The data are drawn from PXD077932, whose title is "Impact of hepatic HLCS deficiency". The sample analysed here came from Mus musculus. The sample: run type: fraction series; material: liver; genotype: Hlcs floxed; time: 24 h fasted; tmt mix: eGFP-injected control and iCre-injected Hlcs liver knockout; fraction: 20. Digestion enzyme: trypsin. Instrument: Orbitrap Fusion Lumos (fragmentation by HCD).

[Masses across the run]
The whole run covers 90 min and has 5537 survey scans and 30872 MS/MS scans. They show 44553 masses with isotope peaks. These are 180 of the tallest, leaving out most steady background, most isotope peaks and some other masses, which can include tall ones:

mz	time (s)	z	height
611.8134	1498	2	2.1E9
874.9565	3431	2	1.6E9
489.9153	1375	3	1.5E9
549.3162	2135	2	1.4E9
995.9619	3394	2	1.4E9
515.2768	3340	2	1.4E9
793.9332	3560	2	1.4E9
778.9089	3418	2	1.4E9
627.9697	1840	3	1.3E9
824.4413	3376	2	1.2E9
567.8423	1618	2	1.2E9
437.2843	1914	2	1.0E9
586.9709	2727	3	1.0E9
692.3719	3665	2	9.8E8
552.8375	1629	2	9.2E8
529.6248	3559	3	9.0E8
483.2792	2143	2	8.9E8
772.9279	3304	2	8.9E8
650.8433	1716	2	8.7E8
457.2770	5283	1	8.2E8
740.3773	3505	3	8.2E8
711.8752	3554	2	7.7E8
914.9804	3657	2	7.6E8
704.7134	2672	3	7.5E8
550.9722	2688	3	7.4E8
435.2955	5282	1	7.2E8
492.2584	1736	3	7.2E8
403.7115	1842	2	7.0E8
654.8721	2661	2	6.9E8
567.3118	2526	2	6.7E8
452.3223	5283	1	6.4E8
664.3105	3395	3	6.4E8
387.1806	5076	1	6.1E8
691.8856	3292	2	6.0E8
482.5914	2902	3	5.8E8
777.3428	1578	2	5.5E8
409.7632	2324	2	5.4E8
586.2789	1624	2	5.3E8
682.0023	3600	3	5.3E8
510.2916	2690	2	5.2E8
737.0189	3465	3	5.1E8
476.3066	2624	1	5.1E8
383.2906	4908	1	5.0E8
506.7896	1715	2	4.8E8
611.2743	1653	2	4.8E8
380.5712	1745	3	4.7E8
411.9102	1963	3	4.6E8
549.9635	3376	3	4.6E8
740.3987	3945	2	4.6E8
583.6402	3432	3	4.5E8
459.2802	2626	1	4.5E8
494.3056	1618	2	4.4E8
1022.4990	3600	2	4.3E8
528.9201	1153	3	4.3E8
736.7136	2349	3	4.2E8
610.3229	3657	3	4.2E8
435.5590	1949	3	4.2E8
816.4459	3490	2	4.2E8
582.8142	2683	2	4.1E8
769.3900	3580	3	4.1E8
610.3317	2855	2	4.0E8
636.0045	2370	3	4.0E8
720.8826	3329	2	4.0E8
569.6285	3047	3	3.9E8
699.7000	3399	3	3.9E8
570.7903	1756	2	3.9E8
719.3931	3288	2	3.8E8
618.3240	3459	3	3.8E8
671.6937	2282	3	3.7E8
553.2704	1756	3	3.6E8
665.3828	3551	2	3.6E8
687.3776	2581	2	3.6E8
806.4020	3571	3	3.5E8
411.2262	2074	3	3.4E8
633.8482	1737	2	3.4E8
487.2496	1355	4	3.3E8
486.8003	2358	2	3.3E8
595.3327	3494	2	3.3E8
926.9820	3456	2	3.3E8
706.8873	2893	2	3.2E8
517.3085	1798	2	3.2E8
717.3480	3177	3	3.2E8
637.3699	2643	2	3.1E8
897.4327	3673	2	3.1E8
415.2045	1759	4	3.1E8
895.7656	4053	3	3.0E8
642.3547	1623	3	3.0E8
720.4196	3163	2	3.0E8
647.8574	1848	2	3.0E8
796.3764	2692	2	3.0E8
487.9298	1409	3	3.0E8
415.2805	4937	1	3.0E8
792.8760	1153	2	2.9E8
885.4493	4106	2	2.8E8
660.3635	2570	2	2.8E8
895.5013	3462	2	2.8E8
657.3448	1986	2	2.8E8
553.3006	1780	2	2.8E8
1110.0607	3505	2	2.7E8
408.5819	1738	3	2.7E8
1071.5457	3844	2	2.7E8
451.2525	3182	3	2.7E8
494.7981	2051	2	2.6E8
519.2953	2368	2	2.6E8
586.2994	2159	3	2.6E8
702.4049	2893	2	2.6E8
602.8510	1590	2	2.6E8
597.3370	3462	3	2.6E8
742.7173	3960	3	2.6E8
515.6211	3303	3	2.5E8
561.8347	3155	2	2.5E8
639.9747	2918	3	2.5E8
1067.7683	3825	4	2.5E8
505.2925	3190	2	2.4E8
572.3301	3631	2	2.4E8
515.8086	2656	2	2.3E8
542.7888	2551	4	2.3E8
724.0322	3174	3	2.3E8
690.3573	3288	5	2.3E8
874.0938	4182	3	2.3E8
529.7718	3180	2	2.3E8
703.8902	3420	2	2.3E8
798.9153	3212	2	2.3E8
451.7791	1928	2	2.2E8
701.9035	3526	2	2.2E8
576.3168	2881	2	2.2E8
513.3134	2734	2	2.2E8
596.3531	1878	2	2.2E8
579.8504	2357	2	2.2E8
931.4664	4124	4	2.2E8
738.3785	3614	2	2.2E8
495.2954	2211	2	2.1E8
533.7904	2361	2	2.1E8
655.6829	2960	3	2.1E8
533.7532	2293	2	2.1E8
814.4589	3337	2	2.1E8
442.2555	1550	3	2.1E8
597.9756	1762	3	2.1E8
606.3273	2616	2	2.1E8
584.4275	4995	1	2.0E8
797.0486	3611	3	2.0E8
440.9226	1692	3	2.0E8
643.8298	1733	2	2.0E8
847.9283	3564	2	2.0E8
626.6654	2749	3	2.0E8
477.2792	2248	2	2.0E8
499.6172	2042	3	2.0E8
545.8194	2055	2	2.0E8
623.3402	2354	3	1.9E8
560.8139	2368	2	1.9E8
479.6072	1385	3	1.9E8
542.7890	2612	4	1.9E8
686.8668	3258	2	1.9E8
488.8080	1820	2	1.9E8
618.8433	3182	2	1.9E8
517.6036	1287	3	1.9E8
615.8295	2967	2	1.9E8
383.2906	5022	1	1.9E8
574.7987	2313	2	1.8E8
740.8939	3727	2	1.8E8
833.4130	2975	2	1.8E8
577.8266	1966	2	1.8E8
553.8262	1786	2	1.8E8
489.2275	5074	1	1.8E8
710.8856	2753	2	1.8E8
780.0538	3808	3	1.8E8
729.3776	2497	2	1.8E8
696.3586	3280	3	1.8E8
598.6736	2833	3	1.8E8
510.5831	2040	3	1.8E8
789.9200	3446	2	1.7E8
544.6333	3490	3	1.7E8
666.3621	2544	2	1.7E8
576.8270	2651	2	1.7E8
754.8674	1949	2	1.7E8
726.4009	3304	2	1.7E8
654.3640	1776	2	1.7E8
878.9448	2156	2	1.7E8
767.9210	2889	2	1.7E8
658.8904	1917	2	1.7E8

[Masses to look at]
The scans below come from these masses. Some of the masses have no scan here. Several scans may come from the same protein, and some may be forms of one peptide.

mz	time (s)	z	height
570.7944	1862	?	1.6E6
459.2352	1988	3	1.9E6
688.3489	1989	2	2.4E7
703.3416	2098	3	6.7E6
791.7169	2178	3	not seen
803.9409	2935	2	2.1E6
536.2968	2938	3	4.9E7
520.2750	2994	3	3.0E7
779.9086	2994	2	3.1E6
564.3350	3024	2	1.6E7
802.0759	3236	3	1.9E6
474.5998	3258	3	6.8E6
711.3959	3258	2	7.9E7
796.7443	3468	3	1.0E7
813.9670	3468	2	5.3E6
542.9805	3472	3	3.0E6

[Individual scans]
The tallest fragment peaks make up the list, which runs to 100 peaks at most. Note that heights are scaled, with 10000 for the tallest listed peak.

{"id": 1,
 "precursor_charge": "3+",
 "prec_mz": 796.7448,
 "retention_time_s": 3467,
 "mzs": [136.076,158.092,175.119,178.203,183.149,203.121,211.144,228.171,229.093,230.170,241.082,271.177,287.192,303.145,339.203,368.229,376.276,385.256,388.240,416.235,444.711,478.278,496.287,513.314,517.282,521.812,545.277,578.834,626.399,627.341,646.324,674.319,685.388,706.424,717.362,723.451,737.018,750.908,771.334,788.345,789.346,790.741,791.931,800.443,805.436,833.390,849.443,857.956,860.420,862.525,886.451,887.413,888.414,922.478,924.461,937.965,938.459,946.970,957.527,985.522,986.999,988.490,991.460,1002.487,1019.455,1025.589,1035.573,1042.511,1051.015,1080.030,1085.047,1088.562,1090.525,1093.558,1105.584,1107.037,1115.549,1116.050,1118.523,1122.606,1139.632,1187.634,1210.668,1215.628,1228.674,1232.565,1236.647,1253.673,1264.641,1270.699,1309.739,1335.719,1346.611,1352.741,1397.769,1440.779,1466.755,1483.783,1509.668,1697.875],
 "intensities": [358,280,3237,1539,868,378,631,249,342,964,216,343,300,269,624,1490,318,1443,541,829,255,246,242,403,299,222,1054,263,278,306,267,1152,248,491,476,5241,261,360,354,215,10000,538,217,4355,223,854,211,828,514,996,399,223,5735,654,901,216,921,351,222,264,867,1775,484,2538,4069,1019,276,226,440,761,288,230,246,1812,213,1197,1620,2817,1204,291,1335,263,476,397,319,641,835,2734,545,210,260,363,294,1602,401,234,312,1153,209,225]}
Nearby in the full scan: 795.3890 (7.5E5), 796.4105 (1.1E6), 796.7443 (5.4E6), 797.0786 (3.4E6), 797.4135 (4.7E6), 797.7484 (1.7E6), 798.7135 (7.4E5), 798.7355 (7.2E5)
Candidates, best first:
#1 (tmt)-GEEEDVMVNNYRPLQPLR, 0.99
Protein: Carbonic anhydrase 5A, mitochondrial (Ca5a, P23589)
Fragment matches:
175.12: y(1)
385.26: y(3)
513.31: y(4)
626.40: y(5)
723.45: y(6)
521.81: y(8)(2+)
578.83: y(9)(2+)
1270.70: y(10)
685.39: y(11)(2+)
750.91: y(12)(2+)
800.44: y(13)(2+)
857.96: y(14)(2+)
922.48: y(15)(2+)
987.00: y(16)(2+)
287.19: b(1)
416.24: b(2)
545.28: b(3)
674.32: b(4)
789.35: b(5)
888.41: b(6)
1019.46: b(7)
1118.52: b(8)
1232.57: b(9)
1346.61: b(10)
1509.67: b(11)
833.39: b(12)(2+)
938.46: b(14)(2+)
1002.49: b(15)(2+)
1051.02: b(16)(2+)
158.09: y(1)-NH3
271.18: y(2)-NH3
368.23: y(3)-NH3
496.29: y(4)-NH3
706.42: y(6)-NH3
862.53: y(7)-NH3
1025.59: y(8)-NH3
1139.63: y(9)-NH3
1253.67: y(10)-NH3
627.34: y(10)-NH3(2+)
1352.74: y(11)-NH3
1483.78: y(12)-NH3
791.93: y(13)-NH3(2+)
1697.88: y(14)-NH3
849.44: y(14)-NH3(2+)
771.33: b(5)-H2O
1042.51: b(16)-NH3(2+)
388.24: a(2)
517.28: a(3)
646.32: a(4)
860.42: a(6)
991.46: a(7)
1090.53: a(8)
790.74: precursor-H2O(3+)
183.15: int. PL-CO
211.14: int. PL
229.09: int. NN
339.20: int. PLQ
136.08: imm. Y
230.17: intact tag

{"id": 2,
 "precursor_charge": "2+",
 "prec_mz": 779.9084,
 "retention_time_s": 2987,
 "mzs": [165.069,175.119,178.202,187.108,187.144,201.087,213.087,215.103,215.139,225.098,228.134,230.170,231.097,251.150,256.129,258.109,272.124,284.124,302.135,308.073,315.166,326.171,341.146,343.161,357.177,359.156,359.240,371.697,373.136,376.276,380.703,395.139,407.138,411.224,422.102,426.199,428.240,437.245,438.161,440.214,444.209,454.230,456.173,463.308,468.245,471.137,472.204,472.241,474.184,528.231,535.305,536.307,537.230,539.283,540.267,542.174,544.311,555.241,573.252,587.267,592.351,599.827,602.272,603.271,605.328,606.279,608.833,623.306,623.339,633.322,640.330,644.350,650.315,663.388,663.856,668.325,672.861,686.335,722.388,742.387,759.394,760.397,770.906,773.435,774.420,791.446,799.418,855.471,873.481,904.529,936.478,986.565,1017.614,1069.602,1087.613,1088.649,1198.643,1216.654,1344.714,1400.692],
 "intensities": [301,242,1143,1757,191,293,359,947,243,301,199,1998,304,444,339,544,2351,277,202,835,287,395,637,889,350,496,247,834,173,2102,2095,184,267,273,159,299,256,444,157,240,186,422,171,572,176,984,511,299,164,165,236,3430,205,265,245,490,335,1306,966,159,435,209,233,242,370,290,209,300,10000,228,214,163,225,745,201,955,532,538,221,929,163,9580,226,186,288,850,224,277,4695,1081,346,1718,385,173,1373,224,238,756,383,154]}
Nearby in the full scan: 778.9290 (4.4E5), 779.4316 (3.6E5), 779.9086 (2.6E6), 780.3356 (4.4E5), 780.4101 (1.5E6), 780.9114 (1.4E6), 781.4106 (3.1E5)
Candidates, best first:
#1 DVGAETLLHSC(cam)K(tmt), 0.99
Protein: Cytosolic non-specific dipeptidase (Cndp2, Q9D1A2)
Fragment matches:
376.28: y(1)
536.31: y(2)
623.34: y(3)
760.40: y(4)
873.48: y(5)
986.57: y(6)
1087.61: y(7)
544.31: y(7)(2+)
1216.65: y(8)
608.83: y(8)(2+)
644.35: y(9)(2+)
1344.71: y(10)
672.86: y(10)(2+)
722.39: y(11)(2+)
215.10: b(2)
272.12: b(3)
343.16: b(4)
472.20: b(5)
573.25: b(6)
686.34: b(7)
799.42: b(8)
936.48: b(9)
605.33: y(3)-H2O
742.39: y(4)-H2O
855.47: y(5)-H2O
1069.60: y(7)-H2O
535.31: y(7)-H2O(2+)
1198.64: y(8)-H2O
599.83: y(8)-H2O(2+)
663.86: y(10)-H2O(2+)
555.24: b(6)-H2O
668.33: b(7)-H2O
187.11: a(2)
315.17: a(4)
444.21: a(5)
770.91: precursor-H2O(2+)
187.14: int. TL-CO
201.09: int. AE
213.09: int. ET-H2O
215.14: int. TL
225.10: int. HS
228.13: int. VGA
231.10: int. ET
251.15: int. LH
258.11: int. GAE
284.12: int. AET-H2O
302.14: int. AET
357.18: int. VGAE
359.16: int. GAET
230.17: intact tag

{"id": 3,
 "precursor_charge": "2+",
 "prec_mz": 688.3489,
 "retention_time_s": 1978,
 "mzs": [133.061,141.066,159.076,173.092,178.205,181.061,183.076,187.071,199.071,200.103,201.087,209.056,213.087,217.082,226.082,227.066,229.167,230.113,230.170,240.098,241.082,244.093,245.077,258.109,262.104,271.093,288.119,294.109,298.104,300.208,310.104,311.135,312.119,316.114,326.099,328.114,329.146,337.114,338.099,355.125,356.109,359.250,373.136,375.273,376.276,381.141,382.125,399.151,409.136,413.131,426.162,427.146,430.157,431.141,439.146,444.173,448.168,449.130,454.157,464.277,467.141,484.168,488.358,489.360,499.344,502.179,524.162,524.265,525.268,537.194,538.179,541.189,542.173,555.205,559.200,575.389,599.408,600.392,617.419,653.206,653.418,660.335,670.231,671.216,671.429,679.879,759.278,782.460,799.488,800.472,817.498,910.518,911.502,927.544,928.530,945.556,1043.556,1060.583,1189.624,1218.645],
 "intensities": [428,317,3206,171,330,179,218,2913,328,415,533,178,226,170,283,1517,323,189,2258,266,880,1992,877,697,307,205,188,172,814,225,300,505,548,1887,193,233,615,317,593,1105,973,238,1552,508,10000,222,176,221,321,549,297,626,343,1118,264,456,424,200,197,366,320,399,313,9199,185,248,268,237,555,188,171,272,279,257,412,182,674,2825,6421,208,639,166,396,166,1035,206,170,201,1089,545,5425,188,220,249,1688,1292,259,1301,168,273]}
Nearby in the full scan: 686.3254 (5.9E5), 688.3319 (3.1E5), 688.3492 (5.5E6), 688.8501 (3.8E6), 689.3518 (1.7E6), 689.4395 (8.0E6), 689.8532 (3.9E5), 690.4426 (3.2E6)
Candidates, best first:
#1 DAEDQEAQLK(tmt), 0.99
Protein: Nuclear migration protein nudC (Nudc, O35685)
Fragment matches:
376.28: y(1)
489.36: y(2)
617.42: y(3)
817.50: y(5)
945.56: y(6)
1060.58: y(7)
1189.62: y(8)
187.07: b(2)
316.11: b(3)
431.14: b(4)
559.20: b(5)
759.28: b(7)
359.25: y(1)-NH3
599.41: y(3)-H2O
600.39: y(3)-NH3
671.43: y(4)-NH3
799.49: y(5)-H2O
800.47: y(5)-NH3
927.54: y(6)-H2O
928.53: y(6)-NH3
464.28: y(6)-H2O(2+)
1043.56: y(7)-NH3
298.10: b(3)-H2O
413.13: b(4)-H2O
541.19: b(5)-H2O
542.17: b(5)-NH3
670.23: b(6)-H2O
671.22: b(6)-NH3
159.08: a(2)
288.12: a(3)
173.09: int. AE-CO
183.08: int. AE-H2O
200.10: int. AQ
201.09: int. AE
217.08: int. ED-CO
227.07: int. ED-H2O
230.11: int. QE-CO
240.10: int. QE-H2O
244.09: int. DQ
245.08: int. ED
258.11: int. QE
311.14: int. QEA-H2O
329.15: int. QEA
355.13: int. EDQ-H2O
373.14: int. EDQ
444.17: int. AEDQ
502.18: int. EDQE
230.17: intact tag

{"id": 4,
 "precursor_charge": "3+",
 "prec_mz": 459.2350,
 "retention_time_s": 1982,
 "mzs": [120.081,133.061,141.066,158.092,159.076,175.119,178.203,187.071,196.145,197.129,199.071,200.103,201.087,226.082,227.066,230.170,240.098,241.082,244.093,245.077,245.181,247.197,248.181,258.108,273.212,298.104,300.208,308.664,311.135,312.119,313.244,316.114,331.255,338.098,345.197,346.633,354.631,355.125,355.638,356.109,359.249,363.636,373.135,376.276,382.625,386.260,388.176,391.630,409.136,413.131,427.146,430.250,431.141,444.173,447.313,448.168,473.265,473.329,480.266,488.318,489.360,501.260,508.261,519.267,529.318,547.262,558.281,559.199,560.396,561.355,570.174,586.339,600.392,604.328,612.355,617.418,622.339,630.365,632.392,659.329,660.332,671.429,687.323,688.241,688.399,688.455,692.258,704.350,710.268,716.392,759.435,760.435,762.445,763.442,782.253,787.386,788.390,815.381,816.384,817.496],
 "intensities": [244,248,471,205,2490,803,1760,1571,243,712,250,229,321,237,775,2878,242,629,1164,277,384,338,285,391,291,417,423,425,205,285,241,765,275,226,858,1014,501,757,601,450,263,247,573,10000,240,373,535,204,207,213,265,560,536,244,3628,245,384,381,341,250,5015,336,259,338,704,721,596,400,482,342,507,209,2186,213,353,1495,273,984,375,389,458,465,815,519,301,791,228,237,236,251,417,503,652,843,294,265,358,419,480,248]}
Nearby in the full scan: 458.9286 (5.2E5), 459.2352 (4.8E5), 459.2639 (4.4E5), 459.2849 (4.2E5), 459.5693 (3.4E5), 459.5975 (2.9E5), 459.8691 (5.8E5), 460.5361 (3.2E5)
Same neutral mass as scan 3, at another charge and at about the same time. Shared peaks include scan 3's b(2), b(3), b(4), b(5), y(1), y(2), y(3) and y(5).
Candidates, best first:
#1 DAEDQEAQLK(tmt), 0.99
Protein: Nuclear migration protein nudC (Nudc, O35685)
Fragment matches:
376.28: y(1)
489.36: y(2)
245.18: y(2)(2+)
617.42: y(3)
688.46: y(4)
817.50: y(5)
187.07: b(2)
316.11: b(3)
431.14: b(4)
559.20: b(5)
688.24: b(6)
359.25: y(1)-NH3
600.39: y(3)-NH3
671.43: y(4)-NH3
298.10: b(3)-H2O
413.13: b(4)-H2O
159.08: a(2)
355.13: int. EDQ-H2O
373.14: int. EDQ
444.17: int. AEDQ
230.17: intact tag

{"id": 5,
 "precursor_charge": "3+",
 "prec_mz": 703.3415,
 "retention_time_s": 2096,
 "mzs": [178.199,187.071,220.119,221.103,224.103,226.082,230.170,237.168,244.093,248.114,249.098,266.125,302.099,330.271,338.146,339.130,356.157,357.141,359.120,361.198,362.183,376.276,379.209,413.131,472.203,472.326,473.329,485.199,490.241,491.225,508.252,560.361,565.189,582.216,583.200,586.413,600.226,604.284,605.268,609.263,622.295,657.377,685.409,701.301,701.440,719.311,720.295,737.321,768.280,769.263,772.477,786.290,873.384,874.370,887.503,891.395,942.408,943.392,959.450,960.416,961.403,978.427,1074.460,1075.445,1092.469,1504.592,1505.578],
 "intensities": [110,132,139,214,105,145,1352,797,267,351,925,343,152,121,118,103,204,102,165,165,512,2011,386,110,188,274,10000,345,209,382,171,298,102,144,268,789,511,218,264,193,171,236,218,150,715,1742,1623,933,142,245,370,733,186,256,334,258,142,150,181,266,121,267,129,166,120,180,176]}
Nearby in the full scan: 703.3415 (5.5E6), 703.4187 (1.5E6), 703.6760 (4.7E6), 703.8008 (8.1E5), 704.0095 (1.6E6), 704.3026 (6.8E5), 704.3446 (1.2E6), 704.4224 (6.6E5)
Candidates, best first:
#1 QHLENDPGSNEDADIPK(tmt), 0.99
Protein: Thioredoxin-like protein 1 (Txnl1, Q8CDN6)
Fragment matches:
376.28: y(1)
473.33: y(2)
237.17: y(2)(2+)
586.41: y(3)
701.44: y(4)
772.48: y(5)
887.50: y(6)
266.13: b(2)
379.21: b(3)
508.25: b(4)
622.30: b(5)
737.32: b(6)
891.40: b(8)
978.43: b(9)
1092.47: b(10)
248.11: b(2)-H2O
249.10: b(2)-NH3
361.20: b(3)-H2O
362.18: b(3)-NH3
490.24: b(4)-H2O
491.23: b(4)-NH3
604.28: b(5)-H2O
605.27: b(5)-NH3
719.31: b(6)-H2O
720.30: b(6)-NH3
873.38: b(8)-H2O
874.37: b(8)-NH3
960.42: b(9)-H2O
961.40: b(9)-NH3
1074.46: b(10)-H2O
1075.45: b(10)-NH3
1504.59: b(14)-H2O
1505.58: b(14)-NH3
187.07: int. DA
226.08: int. EN-H2O
244.09: int. EN
302.10: int. DAD
356.16: int. PGSN
357.14: int. DPGS
359.12: int. END
472.20: int. LEND
485.20: int. PGSNE
600.23: int. PGSNED
230.17: intact tag

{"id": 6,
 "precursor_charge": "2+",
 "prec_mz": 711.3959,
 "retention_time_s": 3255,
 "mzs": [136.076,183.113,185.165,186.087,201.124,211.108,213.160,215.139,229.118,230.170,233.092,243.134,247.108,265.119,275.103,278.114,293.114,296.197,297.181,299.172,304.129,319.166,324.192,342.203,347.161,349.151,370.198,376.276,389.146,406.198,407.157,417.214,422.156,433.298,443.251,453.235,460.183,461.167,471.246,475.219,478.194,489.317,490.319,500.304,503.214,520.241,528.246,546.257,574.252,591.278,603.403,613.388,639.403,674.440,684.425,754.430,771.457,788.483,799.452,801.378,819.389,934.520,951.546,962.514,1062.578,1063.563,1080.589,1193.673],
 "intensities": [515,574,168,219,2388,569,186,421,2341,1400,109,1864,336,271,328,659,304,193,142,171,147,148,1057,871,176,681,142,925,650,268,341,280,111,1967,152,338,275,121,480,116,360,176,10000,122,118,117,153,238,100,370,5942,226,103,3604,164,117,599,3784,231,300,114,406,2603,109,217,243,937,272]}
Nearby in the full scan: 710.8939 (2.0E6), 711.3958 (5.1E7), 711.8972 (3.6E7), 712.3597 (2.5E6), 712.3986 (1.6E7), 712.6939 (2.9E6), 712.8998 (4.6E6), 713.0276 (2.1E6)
Candidates, best first:
#1 EVLEYNALGGK(tmt), 0.99
Protein: Farnesyl pyrophosphate synthase (Fdps, Q920E5)
Fragment matches:
376.28: y(1)
433.30: y(2)
490.32: y(3)
603.40: y(4)
674.44: y(5)
788.48: y(6)
951.55: y(7)
1080.59: y(8)
1193.67: y(9)
229.12: b(2)
342.20: b(3)
471.25: b(4)
819.39: b(7)
771.46: y(6)-NH3
934.52: y(7)-NH3
1062.58: y(8)-H2O
1063.56: y(8)-NH3
211.11: b(2)-H2O
324.19: b(3)-H2O
453.24: b(4)-H2O
801.38: b(7)-H2O
201.12: a(2)
443.25: a(4)
185.17: int. VL-CO
186.09: int. NA
213.16: int. VL
215.14: int. LE-CO
243.13: int. LE
265.12: int. EY-CO
275.10: int. EY-H2O
278.11: int. YN
293.11: int. EY
299.17: int. NAL
349.15: int. YNA
389.15: int. EYN-H2O
406.20: int. LEY
407.16: int. EYN
478.19: int. EYNA
520.24: int. LEYN
136.08: imm. Y
230.17: intact tag

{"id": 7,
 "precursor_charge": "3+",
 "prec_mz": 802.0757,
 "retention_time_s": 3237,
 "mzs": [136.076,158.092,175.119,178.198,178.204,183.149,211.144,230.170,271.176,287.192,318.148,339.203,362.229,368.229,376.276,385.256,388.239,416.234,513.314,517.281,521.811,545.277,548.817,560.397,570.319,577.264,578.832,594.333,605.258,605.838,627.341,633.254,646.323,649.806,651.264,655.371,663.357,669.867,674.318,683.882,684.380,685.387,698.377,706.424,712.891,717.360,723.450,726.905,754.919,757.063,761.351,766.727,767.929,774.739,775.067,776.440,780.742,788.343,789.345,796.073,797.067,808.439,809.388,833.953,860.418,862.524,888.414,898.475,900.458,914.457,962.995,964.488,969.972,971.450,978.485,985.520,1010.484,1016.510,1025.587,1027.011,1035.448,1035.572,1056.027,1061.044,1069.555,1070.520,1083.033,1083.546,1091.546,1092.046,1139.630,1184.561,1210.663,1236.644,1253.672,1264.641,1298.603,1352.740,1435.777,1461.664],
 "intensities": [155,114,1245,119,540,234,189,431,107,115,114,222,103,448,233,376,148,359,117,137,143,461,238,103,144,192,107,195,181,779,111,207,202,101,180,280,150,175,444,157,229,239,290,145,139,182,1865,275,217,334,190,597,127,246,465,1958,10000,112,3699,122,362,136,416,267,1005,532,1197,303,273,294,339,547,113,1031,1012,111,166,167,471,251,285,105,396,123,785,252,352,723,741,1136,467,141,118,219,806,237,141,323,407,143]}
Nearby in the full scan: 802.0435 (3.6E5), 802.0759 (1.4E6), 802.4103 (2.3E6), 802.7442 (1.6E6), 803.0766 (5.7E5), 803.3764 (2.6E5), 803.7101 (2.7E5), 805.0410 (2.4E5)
Against scan 1, this peptide measures about 15.99 Da heavier. Shared peaks include scan 1's b(6), y(1), y(3), y(4), y(6), y(8)(2+), y(9)(2+) and y(11)(2+). Moved by the same mass, divided by the ion's charge: that scan's b(7) to 1035.45, b(15)(2+) to 1010.48, y(13)(2+) to 808.44.
Candidates, best first:
#1 (tmt)-GEEEDVM(ox)VNNYRPLQPLR, 0.99
Protein: Carbonic anhydrase 5A, mitochondrial (Ca5a, P23589)
Fragment matches:
175.12: y(1)
385.26: y(3)
513.31: y(4)
723.45: y(6)
362.23: y(6)(2+)
521.81: y(8)(2+)
578.83: y(9)(2+)
685.39: y(11)(2+)
808.44: y(13)(2+)
287.19: b(1)
416.23: b(2)
545.28: b(3)
674.32: b(4)
789.35: b(5)
888.41: b(6)
1035.45: b(7)
1010.48: b(15)(2+)
158.09: y(1)-NH3
271.18: y(2)-NH3
368.23: y(3)-NH3
706.42: y(6)-NH3
862.52: y(7)-NH3
1025.59: y(8)-NH3
1139.63: y(9)-NH3
570.32: y(9)-NH3(2+)
1253.67: y(10)-NH3
627.34: y(10)-NH3(2+)
1352.74: y(11)-NH3
776.44: y(13)-CH4SO(2+)
971.45: b(7)-CH4SO
1070.52: b(8)-CH4SO
1184.56: b(9)-CH4SO
1298.60: b(10)-CH4SO
1461.66: b(11)-CH4SO
388.24: a(2)
517.28: a(3)
646.32: a(4)
761.35: a(5)
860.42: a(6)
780.74: precursor-CH4SO(3+)
796.07: precursor-H2O(3+)
339.20: int. PLQ
136.08: imm. Y
230.17: intact tag

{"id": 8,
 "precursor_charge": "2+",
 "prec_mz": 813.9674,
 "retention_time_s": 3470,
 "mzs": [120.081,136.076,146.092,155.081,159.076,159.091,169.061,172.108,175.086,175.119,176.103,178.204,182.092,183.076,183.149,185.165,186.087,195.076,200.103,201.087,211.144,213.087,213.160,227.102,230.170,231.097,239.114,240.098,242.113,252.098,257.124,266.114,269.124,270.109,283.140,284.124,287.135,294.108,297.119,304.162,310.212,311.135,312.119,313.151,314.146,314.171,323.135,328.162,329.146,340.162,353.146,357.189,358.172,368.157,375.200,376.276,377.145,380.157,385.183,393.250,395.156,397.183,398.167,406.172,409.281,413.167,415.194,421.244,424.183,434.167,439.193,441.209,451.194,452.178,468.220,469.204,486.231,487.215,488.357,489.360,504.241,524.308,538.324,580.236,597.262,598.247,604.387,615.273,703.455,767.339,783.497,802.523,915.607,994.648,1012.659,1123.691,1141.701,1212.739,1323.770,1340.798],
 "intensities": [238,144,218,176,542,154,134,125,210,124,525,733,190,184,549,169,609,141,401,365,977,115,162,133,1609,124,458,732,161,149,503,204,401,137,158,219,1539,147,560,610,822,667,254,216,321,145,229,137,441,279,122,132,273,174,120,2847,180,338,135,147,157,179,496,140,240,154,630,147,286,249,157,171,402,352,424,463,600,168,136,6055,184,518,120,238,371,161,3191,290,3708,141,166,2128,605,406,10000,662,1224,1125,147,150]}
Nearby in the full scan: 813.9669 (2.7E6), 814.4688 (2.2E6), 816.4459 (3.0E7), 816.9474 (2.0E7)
Candidates, best first:
#1 TGQQAEPLVVDLK(tmt), 0.99
Protein: Disabled homolog 2 (Dab2, P98078)
Fragment matches:
376.28: y(1)
489.36: y(2)
604.39: y(3)
703.46: y(4)
802.52: y(5)
915.61: y(6)
1012.66: y(7)
1141.70: y(8)
1212.74: y(9)
1340.80: y(10)
159.08: b(2)
287.14: b(3)
415.19: b(4)
486.23: b(5)
615.27: b(6)
994.65: y(7)-H2O
1123.69: y(8)-H2O
1323.77: y(10)-NH3
269.12: b(3)-H2O
270.11: b(3)-NH3
397.18: b(4)-H2O
398.17: b(4)-NH3
468.22: b(5)-H2O
469.20: b(5)-NH3
597.26: b(6)-H2O
598.25: b(6)-NH3
172.11: int. QA-CO
183.08: int. AE-H2O
183.15: int. PL-CO
185.17: int. LV-CO
186.09: int. GQ
200.10: int. QA
201.09: int. AE
211.14: int. PL
213.16: int. LV
227.10: int. EP
257.12: int. QQ
310.21: int. PLV
311.14: int. QAE-H2O
314.15: int. GQQ
314.17: int. VVD
328.16: int. QQA
329.15: int. QAE
385.18: int. GQQA
409.28: int. PLVV
524.31: int. PLVVD
230.17: intact tag

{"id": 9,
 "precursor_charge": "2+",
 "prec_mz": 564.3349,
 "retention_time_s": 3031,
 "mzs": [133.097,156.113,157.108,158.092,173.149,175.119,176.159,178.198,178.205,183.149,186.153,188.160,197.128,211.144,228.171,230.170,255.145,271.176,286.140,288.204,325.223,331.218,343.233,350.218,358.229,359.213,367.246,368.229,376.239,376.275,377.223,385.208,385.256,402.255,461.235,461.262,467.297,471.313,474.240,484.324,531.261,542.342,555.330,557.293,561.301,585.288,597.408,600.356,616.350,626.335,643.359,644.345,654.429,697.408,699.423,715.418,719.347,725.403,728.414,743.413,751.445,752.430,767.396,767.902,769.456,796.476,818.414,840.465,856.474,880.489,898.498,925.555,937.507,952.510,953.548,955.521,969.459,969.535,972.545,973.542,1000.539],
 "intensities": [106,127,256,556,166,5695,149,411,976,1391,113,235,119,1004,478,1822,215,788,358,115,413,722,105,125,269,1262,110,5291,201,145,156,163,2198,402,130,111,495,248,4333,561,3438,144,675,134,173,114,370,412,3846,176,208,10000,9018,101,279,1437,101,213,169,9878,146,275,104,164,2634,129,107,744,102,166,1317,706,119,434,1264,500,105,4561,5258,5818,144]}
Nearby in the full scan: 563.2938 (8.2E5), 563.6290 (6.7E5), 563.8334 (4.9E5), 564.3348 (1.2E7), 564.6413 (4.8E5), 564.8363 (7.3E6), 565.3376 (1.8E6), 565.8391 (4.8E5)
Candidates, best first:
#1 (tmt)-EDGIVPLR, 0.99
Protein: Thioredoxin-like protein 1 (Txnl1, Q8CDN6)
Fragment matches:
175.12: y(1)
288.20: y(2)
385.26: y(3)
484.32: y(4)
597.41: y(5)
654.43: y(6)
769.46: y(7)
359.21: b(1)
474.24: b(2)
531.26: b(3)
644.35: b(4)
743.41: b(5)
840.47: b(6)
953.55: b(7)
157.11: y(1)-H2O
158.09: y(1)-NH3
271.18: y(2)-NH3
367.25: y(3)-H2O
368.23: y(3)-NH3
467.30: y(4)-NH3
751.45: y(7)-H2O
752.43: y(7)-NH3
626.34: b(4)-H2O
725.40: b(5)-H2O
331.22: a(1)
616.35: a(4)
715.42: a(5)
925.56: a(7)
555.33: precursor-H2O(2+)
183.15: int. PL-CO
197.13: int. VP
211.14: int. PL
286.14: int. DGI
385.21: int. DGIV
230.17: intact tag

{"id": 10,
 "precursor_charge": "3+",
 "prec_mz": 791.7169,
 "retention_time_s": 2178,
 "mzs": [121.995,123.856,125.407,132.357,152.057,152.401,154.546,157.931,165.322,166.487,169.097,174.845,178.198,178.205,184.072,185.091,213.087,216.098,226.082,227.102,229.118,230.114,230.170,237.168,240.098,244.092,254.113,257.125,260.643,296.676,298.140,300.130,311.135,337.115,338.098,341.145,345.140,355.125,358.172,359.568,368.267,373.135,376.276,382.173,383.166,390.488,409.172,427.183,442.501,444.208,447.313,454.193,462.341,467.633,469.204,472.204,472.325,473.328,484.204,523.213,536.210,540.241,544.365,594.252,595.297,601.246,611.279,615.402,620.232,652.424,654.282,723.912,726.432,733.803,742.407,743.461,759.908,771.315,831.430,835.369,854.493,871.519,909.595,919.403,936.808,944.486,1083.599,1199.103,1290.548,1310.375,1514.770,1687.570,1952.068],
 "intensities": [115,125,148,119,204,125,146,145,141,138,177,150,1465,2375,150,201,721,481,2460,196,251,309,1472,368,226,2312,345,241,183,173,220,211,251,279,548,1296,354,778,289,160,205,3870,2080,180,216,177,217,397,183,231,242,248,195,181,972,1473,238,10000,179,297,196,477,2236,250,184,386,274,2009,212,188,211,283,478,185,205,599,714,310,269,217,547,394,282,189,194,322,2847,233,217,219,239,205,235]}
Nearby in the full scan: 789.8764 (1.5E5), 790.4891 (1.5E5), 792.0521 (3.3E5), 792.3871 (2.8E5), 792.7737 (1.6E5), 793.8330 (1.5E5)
Candidates, best first:
#1 (ac)-SNEVETSTTNGQPDQQAAPK(tmt), 0.99
Protein: Disabled homolog 2 (Dab2, P98078)
Fragment matches:
376.28: y(1)
473.33: y(2)
237.17: y(2)(2+)
544.37: y(3)
615.40: y(4)
743.46: y(5)
871.52: y(6)
1083.60: y(8)
244.09: b(2)
373.14: b(3)
472.20: b(4)
601.25: b(5)
1290.55: b(12)
726.43: y(5)-NH3
854.49: y(6)-NH3
226.08: b(2)-H2O
355.13: b(3)-H2O
454.19: b(4)-H2O
771.32: b(7)-H2O
216.10: a(2)
345.14: a(3)
444.21: a(4)
169.10: int. AP
185.09: int. PD-CO
213.09: int. PD
229.12: int. EV
257.13: int. QQ
300.13: int. NGQ
341.15: int. QPD
469.20: int. QPDQ
540.24: int. PDQQA
611.28: int. PDQQAA
230.17: intact tag

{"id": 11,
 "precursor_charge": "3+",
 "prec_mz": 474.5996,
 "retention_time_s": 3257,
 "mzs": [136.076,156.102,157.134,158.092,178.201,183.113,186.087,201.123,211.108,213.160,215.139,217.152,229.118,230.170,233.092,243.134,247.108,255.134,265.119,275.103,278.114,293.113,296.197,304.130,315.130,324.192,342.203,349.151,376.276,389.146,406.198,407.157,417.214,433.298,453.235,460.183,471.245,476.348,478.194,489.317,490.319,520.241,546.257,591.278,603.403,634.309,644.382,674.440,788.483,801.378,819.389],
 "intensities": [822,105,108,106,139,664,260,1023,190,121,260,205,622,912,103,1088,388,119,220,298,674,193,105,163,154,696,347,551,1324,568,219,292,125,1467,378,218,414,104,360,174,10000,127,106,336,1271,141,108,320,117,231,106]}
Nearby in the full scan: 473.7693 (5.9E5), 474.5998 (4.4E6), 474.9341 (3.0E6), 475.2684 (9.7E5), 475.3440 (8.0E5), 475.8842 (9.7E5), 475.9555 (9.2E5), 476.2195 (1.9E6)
Same neutral mass as scan 6, in a different charge state and at about the same time. The peaks in common include that scan's b(4), b(7), y(1), y(2), y(3), y(4), y(5) and y(6).
Candidates, best first:
#1 EVLEYNALGGK(tmt), 0.99
Protein: Farnesyl pyrophosphate synthase (Fdps, Q920E5)
Fragment matches:
376.28: y(1)
433.30: y(2)
217.15: y(2)(2+)
490.32: y(3)
603.40: y(4)
674.44: y(5)
788.48: y(6)
229.12: b(2)
342.20: b(3)
471.25: b(4)
634.31: b(5)
819.39: b(7)
211.11: b(2)-H2O
324.19: b(3)-H2O
453.24: b(4)-H2O
801.38: b(7)-H2O
201.12: a(2)
158.09: int. NA-CO
186.09: int. NA
213.16: int. VL
215.14: int. LE-CO
243.13: int. LE
265.12: int. EY-CO
275.10: int. EY-H2O
278.11: int. YN
293.11: int. EY
349.15: int. YNA
389.15: int. EYN-H2O
406.20: int. LEY
407.16: int. EYN
478.19: int. EYNA
520.24: int. LEYN
136.08: imm. Y
230.17: intact tag

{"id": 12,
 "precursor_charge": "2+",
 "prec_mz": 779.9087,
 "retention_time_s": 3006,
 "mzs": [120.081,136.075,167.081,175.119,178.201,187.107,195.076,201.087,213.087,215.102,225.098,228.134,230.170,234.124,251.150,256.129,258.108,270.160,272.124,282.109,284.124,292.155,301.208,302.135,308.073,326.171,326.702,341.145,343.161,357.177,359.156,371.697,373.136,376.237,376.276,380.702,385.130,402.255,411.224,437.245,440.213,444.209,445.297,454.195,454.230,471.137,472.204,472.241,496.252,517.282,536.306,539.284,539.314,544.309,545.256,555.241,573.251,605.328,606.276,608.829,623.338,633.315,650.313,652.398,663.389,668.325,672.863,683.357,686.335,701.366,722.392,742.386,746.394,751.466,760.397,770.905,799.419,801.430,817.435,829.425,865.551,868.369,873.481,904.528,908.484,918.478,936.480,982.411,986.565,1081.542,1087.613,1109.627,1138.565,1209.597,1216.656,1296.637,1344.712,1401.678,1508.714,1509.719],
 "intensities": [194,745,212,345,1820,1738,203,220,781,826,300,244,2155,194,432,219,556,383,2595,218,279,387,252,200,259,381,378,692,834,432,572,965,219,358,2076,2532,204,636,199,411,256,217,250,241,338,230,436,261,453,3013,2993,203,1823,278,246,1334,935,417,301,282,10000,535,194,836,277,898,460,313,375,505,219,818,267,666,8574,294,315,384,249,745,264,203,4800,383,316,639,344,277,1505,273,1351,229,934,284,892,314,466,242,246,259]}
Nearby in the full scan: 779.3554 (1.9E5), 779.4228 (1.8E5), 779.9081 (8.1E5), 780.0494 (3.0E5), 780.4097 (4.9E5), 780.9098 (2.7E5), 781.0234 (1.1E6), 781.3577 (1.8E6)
The same precursor as scan 2 and at about the same time. Shared peaks include that scan's y(6), y(7), y(7)(2+), y(8), y(8)(2+), y(10), y(10)(2+) and y(11)(2+).
Candidates, best first:
#1 DVGAETLLHSC(cam)K(tmt), 0.99
Protein: Cytosolic non-specific dipeptidase (Cndp2, Q9D1A2)
Fragment matches:
376.28: y(1)
536.31: y(2)
623.34: y(3)
760.40: y(4)
873.48: y(5)
986.57: y(6)
1087.61: y(7)
544.31: y(7)(2+)
1216.66: y(8)
608.83: y(8)(2+)
1344.71: y(10)
672.86: y(10)(2+)
722.39: y(11)(2+)
215.10: b(2)
272.12: b(3)
343.16: b(4)
472.20: b(5)
573.25: b(6)
686.34: b(7)
799.42: b(8)
936.48: b(9)
605.33: y(3)-H2O
742.39: y(4)-H2O
454.20: b(5)-H2O
555.24: b(6)-H2O
668.33: b(7)-H2O
187.11: a(2)
444.21: a(5)
545.26: a(6)
908.48: a(9)
770.91: precursor-H2O(2+)
201.09: int. AE
225.10: int. HS
228.13: int. VGA
251.15: int. LH
258.11: int. GAE
284.12: int. AET-H2O
302.14: int. AET
357.18: int. VGAE
359.16: int. GAET
385.13: int. HSC(cam)
230.17: intact tag

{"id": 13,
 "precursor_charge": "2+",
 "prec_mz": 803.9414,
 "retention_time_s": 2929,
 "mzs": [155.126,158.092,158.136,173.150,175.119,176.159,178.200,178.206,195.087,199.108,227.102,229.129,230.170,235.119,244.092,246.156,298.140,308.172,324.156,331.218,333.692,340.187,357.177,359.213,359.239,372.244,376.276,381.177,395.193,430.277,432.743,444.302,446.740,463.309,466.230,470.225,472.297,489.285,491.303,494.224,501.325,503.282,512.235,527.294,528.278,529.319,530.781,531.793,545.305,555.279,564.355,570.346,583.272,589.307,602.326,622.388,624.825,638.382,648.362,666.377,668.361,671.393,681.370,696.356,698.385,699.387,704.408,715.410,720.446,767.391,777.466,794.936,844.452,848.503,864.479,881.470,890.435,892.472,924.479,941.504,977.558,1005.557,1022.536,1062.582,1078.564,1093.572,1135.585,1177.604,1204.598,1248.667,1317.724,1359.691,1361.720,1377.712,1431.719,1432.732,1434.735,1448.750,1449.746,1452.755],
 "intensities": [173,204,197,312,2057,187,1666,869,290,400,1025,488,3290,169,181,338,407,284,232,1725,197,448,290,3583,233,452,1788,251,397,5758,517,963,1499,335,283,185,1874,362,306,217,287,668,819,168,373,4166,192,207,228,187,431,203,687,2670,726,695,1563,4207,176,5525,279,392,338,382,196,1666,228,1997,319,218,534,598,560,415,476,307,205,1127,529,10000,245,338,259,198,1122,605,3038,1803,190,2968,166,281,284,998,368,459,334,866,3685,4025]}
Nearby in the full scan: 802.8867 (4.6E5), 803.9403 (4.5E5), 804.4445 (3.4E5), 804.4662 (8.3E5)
Candidates, best first:
#1 (tmt)-ELGHPEIGDAIAR, 0.99
Protein: Farnesyl pyrophosphate synthase (Fdps, Q920E5)
Fragment matches:
175.12: y(1)
246.16: y(2)
359.24: y(3)
430.28: y(4)
545.31: y(5)
602.33: y(6)
715.41: y(7)
844.45: y(8)
941.50: y(9)
1078.56: y(10)
1135.59: y(11)
359.21: b(1)
472.30: b(2)
529.32: b(3)
666.38: b(4)
892.47: b(6)
446.74: b(6)(2+)
1005.56: b(7)
503.28: b(7)(2+)
1062.58: b(8)
531.79: b(8)(2+)
1177.60: b(9)
589.31: b(9)(2+)
624.83: b(10)(2+)
1361.72: b(11)
681.37: b(11)(2+)
158.09: y(1)-NH3
229.13: y(2)-NH3
527.29: y(5)-H2O
528.28: y(5)-NH3
698.39: y(7)-NH3
924.48: y(9)-NH3
530.78: y(10)-H2O(2+)
648.36: b(4)-H2O
331.22: a(1)
444.30: a(2)
501.33: a(3)
638.38: a(4)
864.48: a(6)
977.56: a(7)
794.94: precursor-H2O(2+)
195.09: int. GH
199.11: int. PE-CO
227.10: int. PE
235.12: int. HP
244.09: int. GDA
308.17: int. LGH
340.19: int. PEI
357.18: int. IGDA
512.24: int. PEIGD
583.27: int. PEIGDA
230.17: intact tag
Probably co-isolated: (tmt)-AAPTEPPEAPEATAAGGVTSK(tmt) (3+), giving b(2) 372.24, y(1) 376.28, y(2) 463.31, y(3) 564.36, b(4) 570.35, b(5) 699.39, y(5) 720.45, y(6) 777.47, y(7) 848.50, b(8) 1022.54, b(9) 1093.57, y(12) 1317.72

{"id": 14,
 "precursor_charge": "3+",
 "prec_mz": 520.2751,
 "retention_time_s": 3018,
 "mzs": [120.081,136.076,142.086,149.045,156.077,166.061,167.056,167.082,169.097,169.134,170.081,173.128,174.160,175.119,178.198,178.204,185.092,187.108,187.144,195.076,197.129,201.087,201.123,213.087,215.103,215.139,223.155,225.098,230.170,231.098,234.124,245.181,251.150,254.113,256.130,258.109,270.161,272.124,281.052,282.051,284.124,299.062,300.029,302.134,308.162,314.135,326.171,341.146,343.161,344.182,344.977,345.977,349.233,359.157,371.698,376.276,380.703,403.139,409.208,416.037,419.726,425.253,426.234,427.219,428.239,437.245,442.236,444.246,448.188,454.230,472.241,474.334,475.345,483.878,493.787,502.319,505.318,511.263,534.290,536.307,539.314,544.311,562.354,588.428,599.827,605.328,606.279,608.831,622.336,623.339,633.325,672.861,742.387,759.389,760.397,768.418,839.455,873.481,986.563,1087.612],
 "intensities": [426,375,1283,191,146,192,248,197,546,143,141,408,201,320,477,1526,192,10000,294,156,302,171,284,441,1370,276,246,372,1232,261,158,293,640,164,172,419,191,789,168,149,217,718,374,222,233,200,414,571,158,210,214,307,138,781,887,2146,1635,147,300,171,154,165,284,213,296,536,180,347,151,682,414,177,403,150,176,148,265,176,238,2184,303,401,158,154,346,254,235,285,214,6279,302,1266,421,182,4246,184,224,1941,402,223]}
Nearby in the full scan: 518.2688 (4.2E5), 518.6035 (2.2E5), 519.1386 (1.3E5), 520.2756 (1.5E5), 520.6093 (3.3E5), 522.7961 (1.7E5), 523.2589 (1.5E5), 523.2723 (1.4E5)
The same neutral mass as scan 12, in a different charge state and at about the same time. Recurring here: scan 12's y(3), y(4), y(5), y(6), y(7), y(7)(2+), y(8)(2+) and y(10)(2+).
Candidates, best first:
#1 DVGAETLLHSC(cam)K(tmt), 0.99
Protein: Cytosolic non-specific dipeptidase (Cndp2, Q9D1A2)
Fragment matches:
376.28: y(1)
536.31: y(2)
623.34: y(3)
760.40: y(4)
380.70: y(4)(2+)
873.48: y(5)
437.25: y(5)(2+)
986.56: y(6)
493.79: y(6)(2+)
1087.61: y(7)
544.31: y(7)(2+)
608.83: y(8)(2+)
672.86: y(10)(2+)
215.10: b(2)
272.12: b(3)
343.16: b(4)
605.33: y(3)-H2O
742.39: y(4)-H2O
371.70: y(4)-H2O(2+)
428.24: y(5)-H2O(2+)
599.83: y(8)-H2O(2+)
254.11: b(3)-H2O
187.11: a(2)
187.14: int. TL-CO
197.13: int. TL-H2O
201.09: int. AE
213.09: int. ET-H2O
215.14: int. TL
223.16: int. LH-CO
225.10: int. HS
231.10: int. ET
251.15: int. LH
258.11: int. GAE
284.12: int. AET-H2O
302.13: int. AET
326.17: int. ETL-H2O
344.18: int. ETL
359.16: int. GAET
230.17: intact tag

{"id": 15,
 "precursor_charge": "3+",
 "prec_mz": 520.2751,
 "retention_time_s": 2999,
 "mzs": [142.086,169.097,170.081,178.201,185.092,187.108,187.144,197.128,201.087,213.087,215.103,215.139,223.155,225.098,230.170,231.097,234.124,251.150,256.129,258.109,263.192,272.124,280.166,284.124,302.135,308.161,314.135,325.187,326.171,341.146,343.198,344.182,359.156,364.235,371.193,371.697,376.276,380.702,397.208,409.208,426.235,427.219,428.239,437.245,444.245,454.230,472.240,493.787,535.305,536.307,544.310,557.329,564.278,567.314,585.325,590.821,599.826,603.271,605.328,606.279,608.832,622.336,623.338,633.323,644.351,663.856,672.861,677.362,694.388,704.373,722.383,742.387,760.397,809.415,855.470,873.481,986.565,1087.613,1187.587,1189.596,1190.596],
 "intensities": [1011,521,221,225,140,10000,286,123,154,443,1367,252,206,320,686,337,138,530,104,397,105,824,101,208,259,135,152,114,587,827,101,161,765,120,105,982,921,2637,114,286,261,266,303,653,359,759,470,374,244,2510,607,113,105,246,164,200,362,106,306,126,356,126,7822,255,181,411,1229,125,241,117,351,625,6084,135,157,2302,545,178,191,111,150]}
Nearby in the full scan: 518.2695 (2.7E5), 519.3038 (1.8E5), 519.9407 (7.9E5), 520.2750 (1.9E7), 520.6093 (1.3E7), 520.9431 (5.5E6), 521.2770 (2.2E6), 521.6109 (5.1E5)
Same precursor as scan 14 and at about the same time. The peaks in common include scan 14's y(5), y(5)(2+), y(6), y(6)(2+), y(7), y(7)(2+), y(8)(2+) and y(10)(2+).
Candidates, best first:
#1 DVGAETLLHSC(cam)K(tmt), 0.99
Protein: Cytosolic non-specific dipeptidase (Cndp2, Q9D1A2)
Fragment matches:
376.28: y(1)
536.31: y(2)
623.34: y(3)
760.40: y(4)
380.70: y(4)(2+)
873.48: y(5)
437.25: y(5)(2+)
986.57: y(6)
493.79: y(6)(2+)
1087.61: y(7)
544.31: y(7)(2+)
608.83: y(8)(2+)
644.35: y(9)(2+)
672.86: y(10)(2+)
215.10: b(2)
272.12: b(3)
605.33: y(3)-H2O
742.39: y(4)-H2O
371.70: y(4)-H2O(2+)
855.47: y(5)-H2O
428.24: y(5)-H2O(2+)
535.31: y(7)-H2O(2+)
599.83: y(8)-H2O(2+)
663.86: y(10)-H2O(2+)
187.11: a(2)
187.14: int. TL-CO
197.13: int. TL-H2O
201.09: int. AE
213.09: int. ET-H2O
215.14: int. TL
223.16: int. LH-CO
225.10: int. HS
231.10: int. ET
251.15: int. LH
258.11: int. GAE
284.12: int. AET-H2O
302.14: int. AET
326.17: int. ETL-H2O
344.18: int. ETL
359.16: int. GAET
364.24: int. LLH
230.17: intact tag

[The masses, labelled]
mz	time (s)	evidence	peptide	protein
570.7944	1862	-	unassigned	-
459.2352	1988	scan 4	DAEDQEAQLK(tmt)	Nudc
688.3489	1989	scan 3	DAEDQEAQLK(tmt)	Nudc
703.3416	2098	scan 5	QHLENDPGSNEDADIPK(tmt)	Txnl1
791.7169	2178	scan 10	(ac)-SNEVETSTTNGQPDQQAAPK(tmt)	Dab2
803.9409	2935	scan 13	(tmt)-ELGHPEIGDAIAR	Fdps
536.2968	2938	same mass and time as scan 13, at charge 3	(tmt)-ELGHPEIGDAIAR	Fdps
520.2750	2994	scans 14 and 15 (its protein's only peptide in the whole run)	DVGAETLLHSC(cam)K(tmt)	Cndp2 (rests on one peptide)
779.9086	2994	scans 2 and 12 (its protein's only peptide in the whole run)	DVGAETLLHSC(cam)K(tmt)	Cndp2 (rests on one peptide)
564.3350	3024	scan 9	(tmt)-EDGIVPLR	Txnl1
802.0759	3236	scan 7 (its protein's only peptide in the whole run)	(tmt)-GEEEDVM(ox)VNNYRPLQPLR	Ca5a (rests on one peptide)
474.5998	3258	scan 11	EVLEYNALGGK(tmt)	Fdps
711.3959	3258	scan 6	EVLEYNALGGK(tmt)	Fdps
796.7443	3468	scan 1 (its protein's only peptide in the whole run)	(tmt)-GEEEDVMVNNYRPLQPLR	Ca5a (rests on one peptide)
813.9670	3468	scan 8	TGQQAEPLVVDLK(tmt)	Dab2
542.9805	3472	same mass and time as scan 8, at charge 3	TGQQAEPLVVDLK(tmt)	Dab2

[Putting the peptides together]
- Scans 5 and 9: 2 peptides of Thioredoxin-like protein 1 (Txnl1, Q8CDN6). These scans cover residues 105-121 and 227-234 of its 289 residues.
- Scans 6, 11 and 13: 2 peptides of Farnesyl pyrophosphate synthase (Fdps, Q920E5). These scans cover residues 32-44 and 47-57 of its 353 residues.
- Scans 8 and 10: 2 peptides of Disabled homolog 2 (Dab2, P98078). These scans cover residues 2-21 and 151-163 of its 766 residues.